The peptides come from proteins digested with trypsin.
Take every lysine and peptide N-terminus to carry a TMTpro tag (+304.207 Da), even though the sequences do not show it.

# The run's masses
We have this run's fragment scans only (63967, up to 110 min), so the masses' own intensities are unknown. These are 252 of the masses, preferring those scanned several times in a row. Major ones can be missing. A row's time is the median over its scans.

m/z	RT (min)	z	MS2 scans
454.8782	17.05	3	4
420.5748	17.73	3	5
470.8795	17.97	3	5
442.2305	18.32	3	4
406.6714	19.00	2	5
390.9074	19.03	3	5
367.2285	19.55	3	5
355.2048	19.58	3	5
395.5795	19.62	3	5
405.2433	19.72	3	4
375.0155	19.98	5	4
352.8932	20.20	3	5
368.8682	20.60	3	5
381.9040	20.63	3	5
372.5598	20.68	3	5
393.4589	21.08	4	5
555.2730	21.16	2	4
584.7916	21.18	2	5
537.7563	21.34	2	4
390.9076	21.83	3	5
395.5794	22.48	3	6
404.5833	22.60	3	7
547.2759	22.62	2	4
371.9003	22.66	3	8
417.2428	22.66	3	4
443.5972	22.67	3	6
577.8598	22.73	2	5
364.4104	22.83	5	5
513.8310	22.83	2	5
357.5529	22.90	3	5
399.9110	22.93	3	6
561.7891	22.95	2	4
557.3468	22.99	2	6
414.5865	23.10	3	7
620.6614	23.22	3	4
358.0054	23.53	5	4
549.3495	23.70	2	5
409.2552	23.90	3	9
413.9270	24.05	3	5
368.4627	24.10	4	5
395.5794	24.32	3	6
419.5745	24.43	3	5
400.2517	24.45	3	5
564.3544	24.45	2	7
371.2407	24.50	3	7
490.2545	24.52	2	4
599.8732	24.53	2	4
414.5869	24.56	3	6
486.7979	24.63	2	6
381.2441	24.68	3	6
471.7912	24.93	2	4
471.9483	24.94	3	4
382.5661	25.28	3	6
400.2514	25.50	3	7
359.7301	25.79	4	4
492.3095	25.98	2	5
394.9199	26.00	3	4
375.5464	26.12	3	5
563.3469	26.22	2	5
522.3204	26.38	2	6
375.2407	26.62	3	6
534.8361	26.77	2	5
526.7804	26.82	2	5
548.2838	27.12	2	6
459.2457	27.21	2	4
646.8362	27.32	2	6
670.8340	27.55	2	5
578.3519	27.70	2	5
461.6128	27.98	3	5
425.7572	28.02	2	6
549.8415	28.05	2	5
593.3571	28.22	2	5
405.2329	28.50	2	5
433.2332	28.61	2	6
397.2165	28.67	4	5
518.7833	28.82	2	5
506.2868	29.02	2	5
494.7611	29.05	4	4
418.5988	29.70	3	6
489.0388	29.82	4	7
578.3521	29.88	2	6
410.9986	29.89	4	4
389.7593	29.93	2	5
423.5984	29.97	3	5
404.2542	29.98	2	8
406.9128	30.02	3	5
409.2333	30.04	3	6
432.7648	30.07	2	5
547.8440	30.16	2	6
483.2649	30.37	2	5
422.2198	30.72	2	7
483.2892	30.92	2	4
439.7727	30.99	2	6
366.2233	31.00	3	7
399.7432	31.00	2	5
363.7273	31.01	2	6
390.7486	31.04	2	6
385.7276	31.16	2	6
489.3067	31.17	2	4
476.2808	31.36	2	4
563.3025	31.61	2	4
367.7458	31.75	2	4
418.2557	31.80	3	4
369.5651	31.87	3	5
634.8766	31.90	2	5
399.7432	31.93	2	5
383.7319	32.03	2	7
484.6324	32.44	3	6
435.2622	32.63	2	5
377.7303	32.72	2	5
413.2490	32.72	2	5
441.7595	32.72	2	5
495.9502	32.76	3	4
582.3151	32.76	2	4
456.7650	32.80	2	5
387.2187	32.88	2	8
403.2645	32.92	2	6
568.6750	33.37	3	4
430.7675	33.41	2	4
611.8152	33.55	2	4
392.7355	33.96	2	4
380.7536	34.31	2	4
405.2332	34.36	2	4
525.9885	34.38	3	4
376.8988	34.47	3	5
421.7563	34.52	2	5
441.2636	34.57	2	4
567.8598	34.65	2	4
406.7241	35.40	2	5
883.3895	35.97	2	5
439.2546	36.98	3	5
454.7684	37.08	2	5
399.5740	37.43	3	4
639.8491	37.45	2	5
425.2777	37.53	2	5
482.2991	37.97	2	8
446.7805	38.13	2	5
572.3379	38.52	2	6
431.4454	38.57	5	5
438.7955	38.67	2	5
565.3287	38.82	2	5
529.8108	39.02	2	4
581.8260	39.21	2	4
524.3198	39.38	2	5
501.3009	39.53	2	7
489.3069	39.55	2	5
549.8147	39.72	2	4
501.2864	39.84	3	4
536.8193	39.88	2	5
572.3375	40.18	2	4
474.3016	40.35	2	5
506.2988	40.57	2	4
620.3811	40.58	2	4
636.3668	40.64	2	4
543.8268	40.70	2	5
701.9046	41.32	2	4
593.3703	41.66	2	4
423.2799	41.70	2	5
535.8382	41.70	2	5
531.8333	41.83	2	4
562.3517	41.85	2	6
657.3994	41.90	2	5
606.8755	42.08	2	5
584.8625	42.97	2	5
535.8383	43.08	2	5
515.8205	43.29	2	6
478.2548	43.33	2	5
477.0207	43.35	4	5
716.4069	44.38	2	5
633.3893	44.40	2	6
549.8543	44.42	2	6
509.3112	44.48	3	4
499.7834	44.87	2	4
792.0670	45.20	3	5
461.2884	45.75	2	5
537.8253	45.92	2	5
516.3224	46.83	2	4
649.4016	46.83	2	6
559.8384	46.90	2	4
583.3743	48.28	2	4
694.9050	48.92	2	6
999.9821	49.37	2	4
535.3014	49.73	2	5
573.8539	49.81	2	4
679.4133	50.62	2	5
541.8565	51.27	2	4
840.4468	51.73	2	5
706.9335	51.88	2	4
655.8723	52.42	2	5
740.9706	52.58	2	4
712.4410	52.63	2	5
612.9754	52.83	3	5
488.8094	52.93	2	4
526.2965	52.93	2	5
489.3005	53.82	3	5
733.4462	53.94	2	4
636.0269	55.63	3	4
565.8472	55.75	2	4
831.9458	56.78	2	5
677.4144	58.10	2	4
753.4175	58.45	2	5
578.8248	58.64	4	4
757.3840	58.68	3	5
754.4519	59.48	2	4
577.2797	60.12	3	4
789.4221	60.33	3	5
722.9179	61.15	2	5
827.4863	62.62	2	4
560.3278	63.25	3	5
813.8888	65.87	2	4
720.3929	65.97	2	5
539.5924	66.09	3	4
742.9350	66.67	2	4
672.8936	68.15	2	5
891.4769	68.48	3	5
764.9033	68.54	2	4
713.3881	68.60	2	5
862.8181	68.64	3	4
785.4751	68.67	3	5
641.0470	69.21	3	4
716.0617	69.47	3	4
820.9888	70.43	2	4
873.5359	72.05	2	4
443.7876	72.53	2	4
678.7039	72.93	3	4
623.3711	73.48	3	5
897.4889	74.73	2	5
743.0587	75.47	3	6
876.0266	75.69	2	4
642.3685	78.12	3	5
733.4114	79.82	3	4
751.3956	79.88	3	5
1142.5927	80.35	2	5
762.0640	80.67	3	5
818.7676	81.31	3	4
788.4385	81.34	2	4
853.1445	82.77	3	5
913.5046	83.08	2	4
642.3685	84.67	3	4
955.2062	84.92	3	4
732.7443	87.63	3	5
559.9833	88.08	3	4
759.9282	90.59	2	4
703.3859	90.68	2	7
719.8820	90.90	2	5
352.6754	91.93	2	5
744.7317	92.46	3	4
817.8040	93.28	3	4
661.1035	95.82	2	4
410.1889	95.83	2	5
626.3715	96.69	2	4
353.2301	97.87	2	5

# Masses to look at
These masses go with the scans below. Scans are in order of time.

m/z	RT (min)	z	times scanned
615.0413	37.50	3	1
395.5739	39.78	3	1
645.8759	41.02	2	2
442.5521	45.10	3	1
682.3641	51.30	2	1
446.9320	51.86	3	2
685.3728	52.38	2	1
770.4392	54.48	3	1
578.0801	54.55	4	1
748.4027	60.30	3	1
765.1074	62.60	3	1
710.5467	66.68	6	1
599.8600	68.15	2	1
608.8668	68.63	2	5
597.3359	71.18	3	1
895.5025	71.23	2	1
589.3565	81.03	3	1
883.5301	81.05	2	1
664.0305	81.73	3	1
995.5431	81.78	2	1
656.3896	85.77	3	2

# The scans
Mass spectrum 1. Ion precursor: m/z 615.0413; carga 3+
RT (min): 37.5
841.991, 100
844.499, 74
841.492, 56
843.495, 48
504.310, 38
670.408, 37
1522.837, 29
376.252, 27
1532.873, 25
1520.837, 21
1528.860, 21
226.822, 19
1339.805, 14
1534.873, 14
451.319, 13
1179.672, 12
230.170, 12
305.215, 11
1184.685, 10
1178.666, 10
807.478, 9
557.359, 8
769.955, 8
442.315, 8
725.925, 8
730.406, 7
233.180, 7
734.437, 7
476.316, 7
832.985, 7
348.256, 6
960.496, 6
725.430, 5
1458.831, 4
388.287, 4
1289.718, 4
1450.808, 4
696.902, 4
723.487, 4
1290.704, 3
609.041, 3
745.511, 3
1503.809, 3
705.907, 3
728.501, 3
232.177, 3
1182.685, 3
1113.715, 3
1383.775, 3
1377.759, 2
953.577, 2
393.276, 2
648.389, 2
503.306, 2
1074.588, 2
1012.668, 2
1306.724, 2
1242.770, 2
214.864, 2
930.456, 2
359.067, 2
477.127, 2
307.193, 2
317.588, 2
Ion assignments: 451.319 -> y1 +K, 442.315 -> y2^2 +K, 1012.668 -> y3 +E, 1113.715 -> y4 +T, 557.359 -> y4^2, 1339.805 -> y6 +PE, 670.408 -> y6^2, 734.437 -> y7^2 +Q, 376.252 -> b1 +A, 504.310 -> b2 +Q, 730.406 -> b4 +PE, 960.496 -> b6 +TE, 696.902 -> b7^2 +K, 725.430 -> y7-H2O^2, 725.925 -> y7-NH3^2, 348.256 -> a1, 476.316 -> a2, 609.041 -> precursor-H2O^3, 305.215 -> whole tag
Peptide: AQPETEKK (confident, 99%)

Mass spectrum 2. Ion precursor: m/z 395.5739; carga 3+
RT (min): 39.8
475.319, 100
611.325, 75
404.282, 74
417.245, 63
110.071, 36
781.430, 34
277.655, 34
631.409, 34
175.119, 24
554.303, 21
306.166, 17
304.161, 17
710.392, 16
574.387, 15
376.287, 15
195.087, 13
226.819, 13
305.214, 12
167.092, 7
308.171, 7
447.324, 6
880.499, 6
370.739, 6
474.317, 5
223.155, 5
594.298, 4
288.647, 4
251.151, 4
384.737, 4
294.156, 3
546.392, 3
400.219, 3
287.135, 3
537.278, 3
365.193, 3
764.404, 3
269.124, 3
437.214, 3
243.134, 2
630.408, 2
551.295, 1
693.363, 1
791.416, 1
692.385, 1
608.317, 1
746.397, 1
Ion assignments: 175.119 -> y1 +R, 304.161 -> y2 +E, 417.245 -> y3 +I, 554.303 -> y4 +H, 277.655 -> y4^2, 611.325 -> y5 +G, 306.166 -> y5^2, 710.392 -> y6 +V, 781.430 -> y7 +A, 404.282 -> b1 +V, 475.319 -> b2 +A, 574.387 -> b3 +V, 631.409 -> b4 +G, 384.737 -> b5^2 +H, 287.135 -> y2-NH3, 400.219 -> y3-NH3, 537.278 -> y4-NH3, 594.298 -> y5-NH3, 692.385 -> y6-H2O, 693.363 -> y6-NH3, 764.404 -> y7-NH3, 376.287 -> a1, 447.324 -> a2, 546.392 -> a3, 167.092 -> internal GH-CO, 195.087 -> internal GH, 223.155 -> internal HI-CO, 243.134 -> internal IE, 251.151 -> internal HI, 294.156 -> internal VGH, 308.171 -> internal GHI, 365.193 -> internal AVGH, 437.214 -> internal GHIE, 110.071 -> imm(H), 305.214 -> whole tag
Peptide: VAVGHIER (confident, 99%)

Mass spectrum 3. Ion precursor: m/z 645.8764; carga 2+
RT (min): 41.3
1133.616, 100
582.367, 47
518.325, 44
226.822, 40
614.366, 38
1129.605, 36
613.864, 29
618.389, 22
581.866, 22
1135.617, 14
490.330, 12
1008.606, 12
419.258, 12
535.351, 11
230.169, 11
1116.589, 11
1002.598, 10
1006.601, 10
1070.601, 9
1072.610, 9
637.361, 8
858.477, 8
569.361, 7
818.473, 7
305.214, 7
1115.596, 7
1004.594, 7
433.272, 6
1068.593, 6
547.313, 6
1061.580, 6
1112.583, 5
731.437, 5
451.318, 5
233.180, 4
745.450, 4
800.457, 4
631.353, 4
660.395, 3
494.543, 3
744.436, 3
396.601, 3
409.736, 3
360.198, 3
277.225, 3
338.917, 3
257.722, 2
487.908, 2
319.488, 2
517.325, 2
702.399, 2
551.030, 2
Ion assignments: 360.198 -> y3 +QGR, 631.353 -> y6 +ASI, 744.436 -> y7 +I, 858.477 -> y8 +N, 433.272 -> b1 +Q, 547.313 -> b2 +N, 660.395 -> b3 +I, 731.437 -> b4 +A, 818.473 -> b5 +S, 800.457 -> b5-H2O, 637.361 -> precursor-NH3^2, 305.214 -> whole tag
Peptide: QNIASIQGR (fairly confident, 90%)

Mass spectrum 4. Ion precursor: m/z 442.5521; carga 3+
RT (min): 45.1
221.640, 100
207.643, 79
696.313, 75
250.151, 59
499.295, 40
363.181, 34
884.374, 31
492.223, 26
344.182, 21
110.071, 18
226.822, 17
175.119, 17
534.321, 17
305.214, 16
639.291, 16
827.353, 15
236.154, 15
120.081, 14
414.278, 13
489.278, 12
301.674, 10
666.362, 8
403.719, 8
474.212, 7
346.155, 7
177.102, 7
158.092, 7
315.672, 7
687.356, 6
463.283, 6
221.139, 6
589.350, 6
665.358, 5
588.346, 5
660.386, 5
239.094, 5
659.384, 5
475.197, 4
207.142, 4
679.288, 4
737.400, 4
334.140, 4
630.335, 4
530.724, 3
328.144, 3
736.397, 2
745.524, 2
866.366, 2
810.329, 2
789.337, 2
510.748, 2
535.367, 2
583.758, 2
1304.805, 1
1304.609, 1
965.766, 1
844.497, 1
Ion assignments: 175.119 -> y1 +R, 363.181 -> y3 +GM, 492.223 -> y4 +E, 639.291 -> y5 +F, 696.313 -> y6 +G, 827.353 -> y7 +M, 884.374 -> y8 +G, 221.640 -> b1^2 +H, 499.295 -> b2 +G, 250.151 -> b2^2, 630.335 -> b3 +M, 315.672 -> b3^2, 687.356 -> b4 +G, 344.182 -> b4^2, 510.748 -> b7^2 +FEG, 158.092 -> y1-NH3, 346.155 -> y3-NH3, 474.212 -> y4-H2O, 475.197 -> y4-NH3, 679.288 -> y6-NH3, 810.329 -> y7-NH3, 866.366 -> y8-H2O, 414.278 -> a1, 334.140 -> internal GFE, 110.071 -> imm(H), 120.081 -> imm(F), 305.214 -> whole tag
Peptide: HGMGFEGMR (confident, 99%)

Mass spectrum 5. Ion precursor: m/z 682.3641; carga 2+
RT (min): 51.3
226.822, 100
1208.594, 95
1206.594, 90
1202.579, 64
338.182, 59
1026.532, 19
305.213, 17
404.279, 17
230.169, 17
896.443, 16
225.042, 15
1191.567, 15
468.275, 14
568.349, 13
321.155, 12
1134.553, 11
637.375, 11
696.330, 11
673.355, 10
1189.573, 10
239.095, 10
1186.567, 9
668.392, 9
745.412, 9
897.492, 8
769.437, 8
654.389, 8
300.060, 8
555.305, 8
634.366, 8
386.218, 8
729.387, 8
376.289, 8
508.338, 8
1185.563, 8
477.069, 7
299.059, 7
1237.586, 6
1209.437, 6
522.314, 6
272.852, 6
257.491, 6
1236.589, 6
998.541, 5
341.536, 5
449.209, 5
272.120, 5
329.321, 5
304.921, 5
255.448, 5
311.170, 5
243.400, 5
Ion assignments: 338.182 -> y2 +YR, 696.330 -> y6, 896.443 -> y8 +SI, 468.275 -> b1 +Y, 555.305 -> b2 +S, 668.392 -> b3 +I, 769.437 -> b4 +T, 897.492 -> b6 +AG, 1026.532 -> b7 +E, 321.155 -> y2-NH3, 449.209 -> y3-H2O, 998.541 -> a7, 673.355 -> precursor-H2O^2, 305.213 -> whole tag
Peptide: YSITAGEYR (confident, 99%)

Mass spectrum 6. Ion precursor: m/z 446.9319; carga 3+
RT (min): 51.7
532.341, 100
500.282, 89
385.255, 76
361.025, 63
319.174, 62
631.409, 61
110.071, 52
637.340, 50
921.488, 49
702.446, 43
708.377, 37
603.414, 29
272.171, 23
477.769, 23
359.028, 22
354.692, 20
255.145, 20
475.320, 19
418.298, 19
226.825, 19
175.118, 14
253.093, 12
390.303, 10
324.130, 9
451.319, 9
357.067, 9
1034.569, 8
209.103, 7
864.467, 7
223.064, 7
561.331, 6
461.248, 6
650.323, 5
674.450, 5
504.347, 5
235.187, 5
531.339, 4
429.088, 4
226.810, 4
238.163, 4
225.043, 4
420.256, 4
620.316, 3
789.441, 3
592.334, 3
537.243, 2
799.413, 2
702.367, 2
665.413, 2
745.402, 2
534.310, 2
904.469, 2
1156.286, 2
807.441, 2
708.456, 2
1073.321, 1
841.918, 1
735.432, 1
Ion assignments: 175.118 -> y1 +R, 272.171 -> y2 +P, 385.255 -> y3 +L, 500.282 -> y4 +D, 637.340 -> y5 +H, 319.174 -> y5^2, 708.377 -> y6 +A, 354.692 -> y6^2, 807.441 -> y7 +V, 864.467 -> y8 +G, 921.488 -> y9 +G, 461.248 -> y9^2, 418.298 -> b1 +I, 475.320 -> b2 +G, 532.341 -> b3 +G, 631.409 -> b4 +V, 702.446 -> b5 +A, 420.256 -> b6^2 +H, 477.769 -> b7^2 +D, 534.310 -> b8^2 +L, 255.145 -> y2-NH3, 620.316 -> y5-NH3, 789.441 -> y7-H2O, 904.469 -> y9-NH3, 390.303 -> a1, 504.347 -> a3, 603.414 -> a4, 674.450 -> a5, 209.103 -> internal AH, 253.093 -> internal HD, 324.130 -> internal AHD, 110.071 -> imm(H)
Peptide: IGGVAHDLPR (confident, 99%)

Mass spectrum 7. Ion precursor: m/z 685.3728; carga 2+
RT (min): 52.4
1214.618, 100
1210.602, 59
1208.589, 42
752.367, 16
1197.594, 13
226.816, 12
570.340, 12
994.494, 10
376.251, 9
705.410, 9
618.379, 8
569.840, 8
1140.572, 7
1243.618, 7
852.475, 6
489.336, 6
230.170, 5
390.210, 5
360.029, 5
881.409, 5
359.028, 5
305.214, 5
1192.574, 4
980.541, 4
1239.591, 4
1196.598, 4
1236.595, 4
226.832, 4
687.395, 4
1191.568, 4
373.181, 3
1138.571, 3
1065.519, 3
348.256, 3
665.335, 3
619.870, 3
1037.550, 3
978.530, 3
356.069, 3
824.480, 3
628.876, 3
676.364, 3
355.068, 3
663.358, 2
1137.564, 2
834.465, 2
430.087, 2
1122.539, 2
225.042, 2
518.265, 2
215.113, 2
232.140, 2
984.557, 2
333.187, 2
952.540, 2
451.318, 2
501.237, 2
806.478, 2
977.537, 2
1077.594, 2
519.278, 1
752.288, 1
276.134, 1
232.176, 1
Ion assignments: 232.140 -> y2 +GR, 333.187 -> y3 +T, 390.210 -> y4 +G, 518.265 -> y5 +Q, 665.335 -> y6 +F, 752.367 -> y7 +S, 881.409 -> y8 +E, 994.494 -> y9 +L, 376.251 -> b1 +A, 489.336 -> b2 +L, 618.379 -> b3 +E, 705.410 -> b4 +S, 852.475 -> b5 +F, 980.541 -> b6 +Q, 1037.550 -> b7 +G, 215.113 -> y2-NH3, 373.181 -> y4-NH3, 501.237 -> y5-NH3, 687.395 -> b4-H2O, 834.465 -> b5-H2O, 348.256 -> a1, 824.480 -> a5, 952.540 -> a6, 676.364 -> precursor-H2O^2, 305.214 -> whole tag
Peptide: ALESFQGTGR (confident, 99%)

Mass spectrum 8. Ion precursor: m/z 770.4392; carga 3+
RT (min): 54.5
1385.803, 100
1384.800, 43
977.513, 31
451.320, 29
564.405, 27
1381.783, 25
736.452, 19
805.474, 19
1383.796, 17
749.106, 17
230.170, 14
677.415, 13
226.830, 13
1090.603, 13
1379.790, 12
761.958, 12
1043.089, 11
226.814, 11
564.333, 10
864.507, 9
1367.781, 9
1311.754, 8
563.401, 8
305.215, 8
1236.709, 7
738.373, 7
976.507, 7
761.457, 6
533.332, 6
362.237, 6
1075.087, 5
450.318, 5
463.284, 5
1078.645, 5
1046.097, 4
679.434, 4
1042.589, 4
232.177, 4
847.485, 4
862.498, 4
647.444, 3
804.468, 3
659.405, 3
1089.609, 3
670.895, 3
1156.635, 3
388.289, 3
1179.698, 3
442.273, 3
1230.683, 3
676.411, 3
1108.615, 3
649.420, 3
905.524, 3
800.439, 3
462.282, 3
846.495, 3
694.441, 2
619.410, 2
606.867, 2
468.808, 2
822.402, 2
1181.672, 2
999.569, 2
Ion assignments: 451.320 -> y1 +K, 564.405 -> y2 +L, 468.808 -> b3^2 +KQA, 533.332 -> b4^2 +E, 606.867 -> b5^2 +F, 670.895 -> b6^2 +Q, 647.444 -> y3-CH4SO, 905.524 -> y5-CH4SO, 749.106 -> precursor-CH4SO^3, 305.215 -> whole tag
Peptide: KQAEFQEEM(+15.99)LK (fairly confident, 90%)
Another precursor seems to contribute: GTTLQGDLK, charge 2, m/z 770.96; its peaks: 463.284 -> b2, 564.333 -> b3, 677.415 -> b4, 679.434 -> y3, 736.452 -> y4, 805.474 -> b5, 862.498 -> b6, 864.507 -> y5, 1078.645 -> y7, 1090.603 -> b8, 1179.698 -> y8

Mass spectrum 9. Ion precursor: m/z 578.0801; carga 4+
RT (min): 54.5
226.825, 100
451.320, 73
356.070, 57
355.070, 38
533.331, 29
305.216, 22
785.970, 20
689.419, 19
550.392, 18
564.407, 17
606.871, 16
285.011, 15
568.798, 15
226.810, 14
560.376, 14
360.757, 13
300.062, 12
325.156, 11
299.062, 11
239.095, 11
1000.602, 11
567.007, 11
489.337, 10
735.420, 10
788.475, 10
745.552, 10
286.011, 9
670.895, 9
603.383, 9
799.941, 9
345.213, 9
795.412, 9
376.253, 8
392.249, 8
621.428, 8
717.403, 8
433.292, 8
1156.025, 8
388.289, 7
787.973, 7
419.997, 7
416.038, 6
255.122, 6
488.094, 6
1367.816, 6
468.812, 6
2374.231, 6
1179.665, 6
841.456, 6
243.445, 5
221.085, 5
The same neutral mass as scan 8, in a different charge state and at about the same time. Recurring here: scan 8's b3^2, b4^2, b5^2, b6^2, y1 and y2.
Ion assignments: 451.320 -> y1 +K, 564.407 -> y2 +L, 433.292 -> b2^2 +KQ, 468.812 -> b3^2 +A, 533.331 -> b4^2 +E, 606.871 -> b5^2 +F, 670.895 -> b6^2 +Q, 735.420 -> b7^2 +E, 799.941 -> b8^2 +E, 305.216 -> whole tag
Peptide: KQAEFQEEM(+15.99)LK (confident, 99%)

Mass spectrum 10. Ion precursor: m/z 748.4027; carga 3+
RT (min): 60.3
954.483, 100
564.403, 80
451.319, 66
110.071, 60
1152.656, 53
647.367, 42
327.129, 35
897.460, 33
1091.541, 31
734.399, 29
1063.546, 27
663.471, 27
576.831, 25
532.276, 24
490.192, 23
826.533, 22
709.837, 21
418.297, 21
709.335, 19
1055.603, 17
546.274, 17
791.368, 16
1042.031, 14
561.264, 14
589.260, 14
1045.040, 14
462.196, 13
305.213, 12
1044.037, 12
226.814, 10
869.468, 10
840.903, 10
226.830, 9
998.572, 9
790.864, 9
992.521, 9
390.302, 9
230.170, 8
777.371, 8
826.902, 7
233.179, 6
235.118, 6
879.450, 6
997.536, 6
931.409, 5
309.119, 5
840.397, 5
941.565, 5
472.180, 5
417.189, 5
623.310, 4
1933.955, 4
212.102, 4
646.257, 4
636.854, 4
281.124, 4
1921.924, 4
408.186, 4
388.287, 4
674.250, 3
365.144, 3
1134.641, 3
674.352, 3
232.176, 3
Ion assignments: 451.319 -> y1 +K, 564.403 -> y2 +L, 663.471 -> y3 +V, 826.533 -> y4 +Y, 941.565 -> y5 +D, 998.572 -> y6 +G, 1055.603 -> y7 +G, 1152.656 -> y8 +P, 576.831 -> y8^2, 418.297 -> b1 +I, 647.367 -> b3 +ND, 734.399 -> b4 +S, 897.460 -> b5 +Y, 954.483 -> b6 +G, 1091.541 -> b7 +H, 546.274 -> b7^2, 623.310 -> b9^2 +PG, 709.335 -> b11^2 +GD, 790.864 -> b12^2 +Y, 840.397 -> b13^2 +V, 1134.641 -> y8-H2O, 879.450 -> b5-H2O, 390.302 -> a1, 869.468 -> a5, 1063.546 -> a7, 212.102 -> internal PGG, 235.118 -> internal HP, 327.129 -> internal PGGD, 490.192 -> internal PGGDY, 589.260 -> internal PGGDYV, 110.071 -> imm(H), 305.213 -> whole tag, 709.837 -> b11^2 isotope, 791.368 -> b12^2 isotope, 840.903 -> b13^2 isotope
Peptide: INDSYGHPGGDYVLK (confident, 99%)

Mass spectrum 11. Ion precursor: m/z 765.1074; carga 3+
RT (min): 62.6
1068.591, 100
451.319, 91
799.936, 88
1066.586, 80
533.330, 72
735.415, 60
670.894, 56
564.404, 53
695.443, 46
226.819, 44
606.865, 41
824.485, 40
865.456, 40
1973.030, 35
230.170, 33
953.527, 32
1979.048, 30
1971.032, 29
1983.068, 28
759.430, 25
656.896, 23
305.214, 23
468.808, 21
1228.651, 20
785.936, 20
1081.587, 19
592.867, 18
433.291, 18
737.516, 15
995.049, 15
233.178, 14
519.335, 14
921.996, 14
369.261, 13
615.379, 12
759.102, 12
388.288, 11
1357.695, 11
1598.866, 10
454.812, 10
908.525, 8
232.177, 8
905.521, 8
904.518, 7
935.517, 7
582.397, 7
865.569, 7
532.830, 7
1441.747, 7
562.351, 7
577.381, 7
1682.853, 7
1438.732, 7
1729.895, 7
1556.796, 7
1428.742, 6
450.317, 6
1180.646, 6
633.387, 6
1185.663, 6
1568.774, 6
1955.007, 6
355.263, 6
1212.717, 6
Against scan 9, this peptide measures about 15.99 Da lighter. The peaks in common include scan 9's b3^2, b4^2, b5^2, b6^2, b7^2, b8^2, y1 and y2.
Ion assignments: 451.319 -> y1 +K, 564.404 -> y2 +L, 695.443 -> y3 +M, 824.485 -> y4 +E, 953.527 -> y5 +E, 1081.587 -> y6 +Q, 1228.651 -> y7 +F, 1357.695 -> y8 +E, 1428.742 -> y9 +A, 1556.796 -> y10 +Q, 737.516 -> b1 +K, 369.261 -> b1^2, 865.569 -> b2 +Q, 433.291 -> b2^2, 468.808 -> b3^2 +A, 533.330 -> b4^2 +E, 1212.717 -> b5 +F, 606.865 -> b5^2, 670.894 -> b6^2 +Q, 735.415 -> b7^2 +E, 1598.866 -> b8 +E, 799.936 -> b8^2, 1729.895 -> b9 +M, 865.456 -> b9^2, 921.996 -> b10^2 +L, 935.517 -> y5-H2O, 759.102 -> precursor-H2O^3, 759.430 -> precursor-NH3^3, 305.214 -> whole tag
Peptide: KQAEFQEEMLK (confident, 99%)

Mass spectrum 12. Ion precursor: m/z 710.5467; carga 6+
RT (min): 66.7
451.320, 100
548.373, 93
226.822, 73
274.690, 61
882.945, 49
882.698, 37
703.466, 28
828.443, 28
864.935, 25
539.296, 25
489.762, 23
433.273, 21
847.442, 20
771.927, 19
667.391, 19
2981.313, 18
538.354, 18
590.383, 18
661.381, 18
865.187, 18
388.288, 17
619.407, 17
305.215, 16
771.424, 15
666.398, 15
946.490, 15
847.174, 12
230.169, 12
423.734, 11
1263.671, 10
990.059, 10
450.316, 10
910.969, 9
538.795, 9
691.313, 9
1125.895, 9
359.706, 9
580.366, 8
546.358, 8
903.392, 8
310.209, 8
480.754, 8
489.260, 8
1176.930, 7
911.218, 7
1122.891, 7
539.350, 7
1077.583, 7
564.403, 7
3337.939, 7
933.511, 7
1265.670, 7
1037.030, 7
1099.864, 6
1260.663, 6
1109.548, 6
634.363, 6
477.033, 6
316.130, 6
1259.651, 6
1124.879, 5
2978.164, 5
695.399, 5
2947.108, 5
Ion assignments: 451.320 -> y1 +K, 548.373 -> y2 +P, 274.690 -> y2^2, 619.407 -> y3 +A, 310.209 -> y3^2, 433.273 -> b1 +Q, 546.358 -> b2 +I, 661.381 -> b3 +D, 847.442 -> b5 +GE, 771.424 -> b8^2 +FKD, 828.443 -> b9^2 +N, 933.511 -> b11^2 +PL, 990.059 -> b12^2 +L, 305.215 -> whole tag, 771.927 -> b8^2 isotope
Peptide: QIDGEFKDNPLLHAGHNEPDYRDNAAIAPK (fairly confident, 90%)

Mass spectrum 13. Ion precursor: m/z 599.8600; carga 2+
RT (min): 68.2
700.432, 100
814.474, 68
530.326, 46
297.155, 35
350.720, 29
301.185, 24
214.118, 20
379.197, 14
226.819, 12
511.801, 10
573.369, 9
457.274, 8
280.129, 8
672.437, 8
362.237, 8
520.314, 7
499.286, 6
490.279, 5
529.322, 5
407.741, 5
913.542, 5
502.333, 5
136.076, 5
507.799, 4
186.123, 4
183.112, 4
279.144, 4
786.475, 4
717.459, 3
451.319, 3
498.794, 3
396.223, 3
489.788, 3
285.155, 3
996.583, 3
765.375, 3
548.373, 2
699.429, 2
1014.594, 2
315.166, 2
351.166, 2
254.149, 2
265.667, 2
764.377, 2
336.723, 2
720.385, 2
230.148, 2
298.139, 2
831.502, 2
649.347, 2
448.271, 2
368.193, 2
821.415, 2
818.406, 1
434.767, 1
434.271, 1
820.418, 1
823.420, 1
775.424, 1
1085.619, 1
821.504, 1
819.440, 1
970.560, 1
Ion assignments: none
Peptide: no peptide assigned

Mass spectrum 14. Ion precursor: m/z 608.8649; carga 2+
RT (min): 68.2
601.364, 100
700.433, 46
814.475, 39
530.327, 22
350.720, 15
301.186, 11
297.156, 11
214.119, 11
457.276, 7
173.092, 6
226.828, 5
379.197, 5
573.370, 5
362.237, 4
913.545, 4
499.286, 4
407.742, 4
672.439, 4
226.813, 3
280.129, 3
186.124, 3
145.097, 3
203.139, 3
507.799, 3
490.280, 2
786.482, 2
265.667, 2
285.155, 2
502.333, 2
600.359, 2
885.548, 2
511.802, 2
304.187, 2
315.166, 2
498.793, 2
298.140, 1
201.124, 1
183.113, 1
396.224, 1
Ion assignments: 203.139 -> y2 +AI, 304.187 -> y3 +T, 362.237 -> b1 +G, 530.327 -> b3 +PA, 601.364 -> b4 +A, 700.433 -> b5 +V, 814.475 -> b6 +N, 913.545 -> b7 +V, 499.286 -> y5-H2O, 502.333 -> a3, 573.370 -> a4, 672.439 -> a5, 786.482 -> a6, 885.548 -> a7, 145.097 -> internal TA-CO, 173.092 -> internal TA, 183.113 -> internal VT-H2O, 186.124 -> internal VN-CO, 201.124 -> internal VT, 214.119 -> internal VN, 285.155 -> internal AVN, 297.156 -> internal NVT-H2O, 315.166 -> internal NVT
Peptide: GPAAVNVTAI (confident, 99%)

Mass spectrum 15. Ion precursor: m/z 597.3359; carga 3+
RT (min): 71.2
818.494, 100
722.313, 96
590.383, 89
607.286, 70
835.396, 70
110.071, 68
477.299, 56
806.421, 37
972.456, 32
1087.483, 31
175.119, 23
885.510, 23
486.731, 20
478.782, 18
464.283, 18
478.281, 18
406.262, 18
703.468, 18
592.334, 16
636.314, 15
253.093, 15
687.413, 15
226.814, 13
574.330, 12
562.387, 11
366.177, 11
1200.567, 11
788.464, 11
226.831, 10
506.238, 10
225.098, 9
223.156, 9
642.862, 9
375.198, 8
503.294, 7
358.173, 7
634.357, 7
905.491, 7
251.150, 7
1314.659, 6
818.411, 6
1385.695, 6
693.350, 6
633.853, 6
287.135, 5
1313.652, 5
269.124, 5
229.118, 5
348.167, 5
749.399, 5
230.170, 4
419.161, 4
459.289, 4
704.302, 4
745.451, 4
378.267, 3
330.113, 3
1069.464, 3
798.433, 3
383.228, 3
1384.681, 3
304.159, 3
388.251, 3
Ion assignments: 175.119 -> y1 +R, 503.294 -> y4 +LSQ, 574.330 -> y5 +A, 687.413 -> y6 +I, 788.464 -> y7 +T, 885.510 -> y8 +P, 636.314 -> b3 +SDE, 749.399 -> b4 +L, 806.421 -> b5 +G, 905.491 -> b6 +V, 633.853 -> y12-NH3^2, 634.357 -> y12-NH3^2 isotope
Peptide: SDELGVPTIALSQR (fairly confident, 90%)

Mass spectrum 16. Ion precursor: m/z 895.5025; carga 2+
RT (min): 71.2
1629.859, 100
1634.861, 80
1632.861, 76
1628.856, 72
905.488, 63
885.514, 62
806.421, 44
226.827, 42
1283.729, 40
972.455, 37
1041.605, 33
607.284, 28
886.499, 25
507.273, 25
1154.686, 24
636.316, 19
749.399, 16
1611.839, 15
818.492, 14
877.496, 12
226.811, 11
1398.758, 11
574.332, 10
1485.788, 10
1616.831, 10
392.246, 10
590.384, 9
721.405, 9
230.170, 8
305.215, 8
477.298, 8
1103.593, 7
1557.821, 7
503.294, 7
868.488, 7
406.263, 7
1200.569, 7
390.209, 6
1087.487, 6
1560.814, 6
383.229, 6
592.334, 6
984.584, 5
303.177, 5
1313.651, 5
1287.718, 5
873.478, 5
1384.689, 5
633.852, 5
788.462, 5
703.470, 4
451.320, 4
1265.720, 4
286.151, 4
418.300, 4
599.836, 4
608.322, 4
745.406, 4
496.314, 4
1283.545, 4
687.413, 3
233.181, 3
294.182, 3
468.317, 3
The same neutral mass as scan 15, in a different charge state and at about the same time. The peaks in common include that scan's b4, b5, b6, y4, y5, y6, y7 and y8.
Ion assignments: 303.177 -> y2 +QR, 390.209 -> y3 +S, 503.294 -> y4 +L, 574.332 -> y5 +A, 687.413 -> y6 +I, 788.462 -> y7 +T, 885.514 -> y8 +P, 984.584 -> y9 +V, 1041.605 -> y10 +G, 1154.686 -> y11 +L, 1283.729 -> y12 +E, 1398.758 -> y13 +D, 392.246 -> b1 +S, 507.273 -> b2 +D, 636.316 -> b3 +E, 749.399 -> b4 +L, 806.421 -> b5 +G, 905.488 -> b6 +V, 1103.593 -> b8 +PT, 1287.718 -> b10 +IA, 286.151 -> y2-NH3, 868.488 -> y8-NH3, 1265.720 -> y12-H2O, 633.852 -> y12-NH3^2, 608.322 -> a3, 721.405 -> a4, 877.496 -> a6, 886.499 -> precursor-H2O^2, 383.229 -> internal PTIA, 496.314 -> internal PTIAL, 305.215 -> whole tag
Peptide: SDELGVPTIALSQR (confident, 99%)

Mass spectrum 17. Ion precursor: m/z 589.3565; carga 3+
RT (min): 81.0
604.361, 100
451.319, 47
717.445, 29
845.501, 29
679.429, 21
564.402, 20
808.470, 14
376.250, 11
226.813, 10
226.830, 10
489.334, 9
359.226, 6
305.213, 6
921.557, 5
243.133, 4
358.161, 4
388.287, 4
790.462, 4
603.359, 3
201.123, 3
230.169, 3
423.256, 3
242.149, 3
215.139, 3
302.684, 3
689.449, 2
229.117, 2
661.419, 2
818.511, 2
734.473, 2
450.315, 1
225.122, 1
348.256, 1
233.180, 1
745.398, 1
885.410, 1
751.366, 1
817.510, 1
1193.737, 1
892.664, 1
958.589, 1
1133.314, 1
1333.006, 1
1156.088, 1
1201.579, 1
Ion assignments: 451.319 -> y1 +K, 564.402 -> y2 +L, 679.429 -> y3 +D, 808.470 -> y4 +E, 921.557 -> y5 +L, 376.250 -> b1 +A, 489.334 -> b2 +I, 604.361 -> b3 +D, 717.445 -> b4 +I, 845.501 -> b5 +Q, 958.589 -> b6 +L, 661.419 -> y3-H2O, 790.462 -> y4-H2O, 348.256 -> a1, 689.449 -> a4, 817.510 -> a5, 201.123 -> internal ID-CO, 215.139 -> internal LE-CO, 225.122 -> internal LE-H2O, 229.117 -> internal ID, 242.149 -> internal IQ, 243.133 -> internal LE, 358.161 -> internal LED, 305.213 -> whole tag
Peptide: AIDIQLEDLK (confident, 99%)

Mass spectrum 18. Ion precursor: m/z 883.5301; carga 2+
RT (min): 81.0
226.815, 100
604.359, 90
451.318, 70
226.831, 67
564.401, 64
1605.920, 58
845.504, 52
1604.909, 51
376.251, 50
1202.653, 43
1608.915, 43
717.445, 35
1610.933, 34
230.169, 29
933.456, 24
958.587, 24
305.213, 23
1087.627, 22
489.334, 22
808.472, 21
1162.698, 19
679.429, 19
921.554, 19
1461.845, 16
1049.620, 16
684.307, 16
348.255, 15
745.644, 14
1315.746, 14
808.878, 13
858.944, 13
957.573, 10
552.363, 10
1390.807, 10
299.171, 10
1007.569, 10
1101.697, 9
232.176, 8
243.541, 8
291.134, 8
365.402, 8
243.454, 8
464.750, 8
Same neutral mass as scan 17, in a different charge state and at about the same time. Shared peaks include scan 17's b4, b5, b6, y1, y2, y3, y4 and y5.
Ion assignments: 451.318 -> y1 +K, 564.401 -> y2 +L, 679.429 -> y3 +D, 808.472 -> y4 +E, 921.554 -> y5 +L, 1049.620 -> y6 +Q, 1162.698 -> y7 +I, 1390.807 -> y9 +ID, 376.251 -> b1 +A, 489.334 -> b2 +I, 604.359 -> b3 +D, 717.445 -> b4 +I, 845.504 -> b5 +Q, 958.587 -> b6 +L, 1087.627 -> b7 +E, 1202.653 -> b8 +D, 1315.746 -> b9 +L, 348.255 -> a1, 305.213 -> whole tag
Peptide: AIDIQLEDLK (confident, 99%)

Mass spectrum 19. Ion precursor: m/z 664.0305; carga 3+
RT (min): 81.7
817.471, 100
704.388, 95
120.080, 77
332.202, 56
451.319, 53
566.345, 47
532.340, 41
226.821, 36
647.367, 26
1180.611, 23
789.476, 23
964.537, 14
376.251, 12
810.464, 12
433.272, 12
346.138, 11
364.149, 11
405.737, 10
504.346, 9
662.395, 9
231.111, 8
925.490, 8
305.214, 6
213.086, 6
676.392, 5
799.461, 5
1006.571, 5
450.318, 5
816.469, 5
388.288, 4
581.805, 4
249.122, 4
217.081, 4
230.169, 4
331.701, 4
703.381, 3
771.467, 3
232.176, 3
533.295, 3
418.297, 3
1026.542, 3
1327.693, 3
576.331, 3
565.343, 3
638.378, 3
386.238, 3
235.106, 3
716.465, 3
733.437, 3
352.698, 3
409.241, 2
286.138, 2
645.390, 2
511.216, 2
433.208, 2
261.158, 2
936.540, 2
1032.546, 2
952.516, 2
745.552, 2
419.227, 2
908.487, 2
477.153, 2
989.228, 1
Ion assignments: 451.319 -> y1 +K, 566.345 -> y2 +D, 332.202 -> y3^2 +P, 810.464 -> y4 +F, 405.737 -> y4^2, 925.490 -> y5 +D, 1026.542 -> y6 +T, 376.251 -> b1 +A, 433.272 -> b2 +G, 532.340 -> b3 +V, 647.367 -> b4 +D, 704.388 -> b5 +G, 817.471 -> b6 +L, 964.537 -> b7 +F, 1180.611 -> b9 +TD, 1327.693 -> b10 +F, 645.390 -> y3-H2O, 799.461 -> b6-H2O, 504.346 -> a3, 676.392 -> a5, 789.476 -> a6, 936.540 -> a7, 213.086 -> internal PD, 217.081 -> internal TD, 231.111 -> internal FT-H2O, 249.122 -> internal FT, 261.158 -> internal LF, 286.138 -> internal DGL, 346.138 -> internal FTD-H2O, 364.149 -> internal FTD, 419.227 -> internal GLFT, 433.208 -> internal DGLF, 511.216 -> internal FTDF, 120.080 -> imm(F), 305.214 -> whole tag
Peptide: AGVDGLFTDFPDK (confident, 99%)

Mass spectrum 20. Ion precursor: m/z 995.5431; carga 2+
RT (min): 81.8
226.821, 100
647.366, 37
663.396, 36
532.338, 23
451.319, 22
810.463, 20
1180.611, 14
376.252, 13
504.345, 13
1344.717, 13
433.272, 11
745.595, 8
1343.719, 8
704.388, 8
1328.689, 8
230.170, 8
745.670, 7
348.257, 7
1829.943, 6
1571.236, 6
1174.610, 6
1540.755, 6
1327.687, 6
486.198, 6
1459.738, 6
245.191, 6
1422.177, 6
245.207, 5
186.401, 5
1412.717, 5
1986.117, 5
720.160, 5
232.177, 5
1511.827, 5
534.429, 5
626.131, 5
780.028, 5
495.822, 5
The same neutral mass as scan 19, in a different charge state and at about the same time. The peaks in common include that scan's b2, b3, b4, b5, b9, b10, y1 and y4.
Ion assignments: 451.319 -> y1 +K, 663.396 -> y3 +PD, 810.463 -> y4 +F, 1343.719 -> y9, 376.252 -> b1 +A, 433.272 -> b2 +G, 532.338 -> b3 +V, 647.366 -> b4 +D, 704.388 -> b5 +G, 1180.611 -> b9, 1327.687 -> b10 +F, 348.257 -> a1, 504.345 -> a3, 1328.689 -> b10 isotope, 1344.717 -> y9 isotope
Peptide: AGVDGLFTDFPDK (confident, 99%)

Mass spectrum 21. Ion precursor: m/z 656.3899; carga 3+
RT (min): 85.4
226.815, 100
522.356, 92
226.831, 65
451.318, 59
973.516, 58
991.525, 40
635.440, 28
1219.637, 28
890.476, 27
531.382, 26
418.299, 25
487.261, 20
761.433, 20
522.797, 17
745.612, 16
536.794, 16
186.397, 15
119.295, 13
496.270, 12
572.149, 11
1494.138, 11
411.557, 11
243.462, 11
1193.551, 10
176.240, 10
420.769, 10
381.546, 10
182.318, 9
Ion assignments: 451.318 -> y1 +K, 522.356 -> y2 +A, 635.440 -> y3 +L, 418.299 -> b1 +I, 531.382 -> b2 +L, 761.433 -> b4 +N(+0.98)D, 890.476 -> b5 +E, 991.525 -> b6 +T, 1219.637 -> b8 +VE, 973.516 -> b6-H2O
Peptide: ILN(+0.98)DETVELLAK (leaning, 75%); or IIN(+0.98)DETVEILAK (doubtful, 10%); or ILN(+0.98)DETVEILAK (doubtful, 10%)

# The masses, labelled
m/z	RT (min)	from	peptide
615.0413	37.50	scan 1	AQPETEKK
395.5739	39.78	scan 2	VAVGHIER
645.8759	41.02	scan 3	QNIASIQGR
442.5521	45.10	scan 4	HGMGFEGMR
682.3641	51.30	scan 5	YSITAGEYR
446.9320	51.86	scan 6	IGGVAHDLPR
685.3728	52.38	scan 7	ALESFQGTGR
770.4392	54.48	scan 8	KQAEFQEEM(+15.99)LK
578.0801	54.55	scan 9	KQAEFQEEM(+15.99)LK
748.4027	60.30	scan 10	INDSYGHPGGDYVLK
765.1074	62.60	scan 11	KQAEFQEEMLK
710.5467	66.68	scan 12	QIDGEFKDNPLLHAGHNEPDYRDNAAIAPK
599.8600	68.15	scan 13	unknown
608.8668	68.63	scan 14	GPAAVNVTAI
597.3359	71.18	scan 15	SDELGVPTIALSQR
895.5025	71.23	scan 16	SDELGVPTIALSQR
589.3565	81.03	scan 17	AIDIQLEDLK
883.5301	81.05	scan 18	AIDIQLEDLK
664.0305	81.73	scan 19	AGVDGLFTDFPDK
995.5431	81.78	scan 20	AGVDGLFTDFPDK
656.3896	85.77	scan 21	ILN(+0.98)DETVELLAK (I or L uncertain)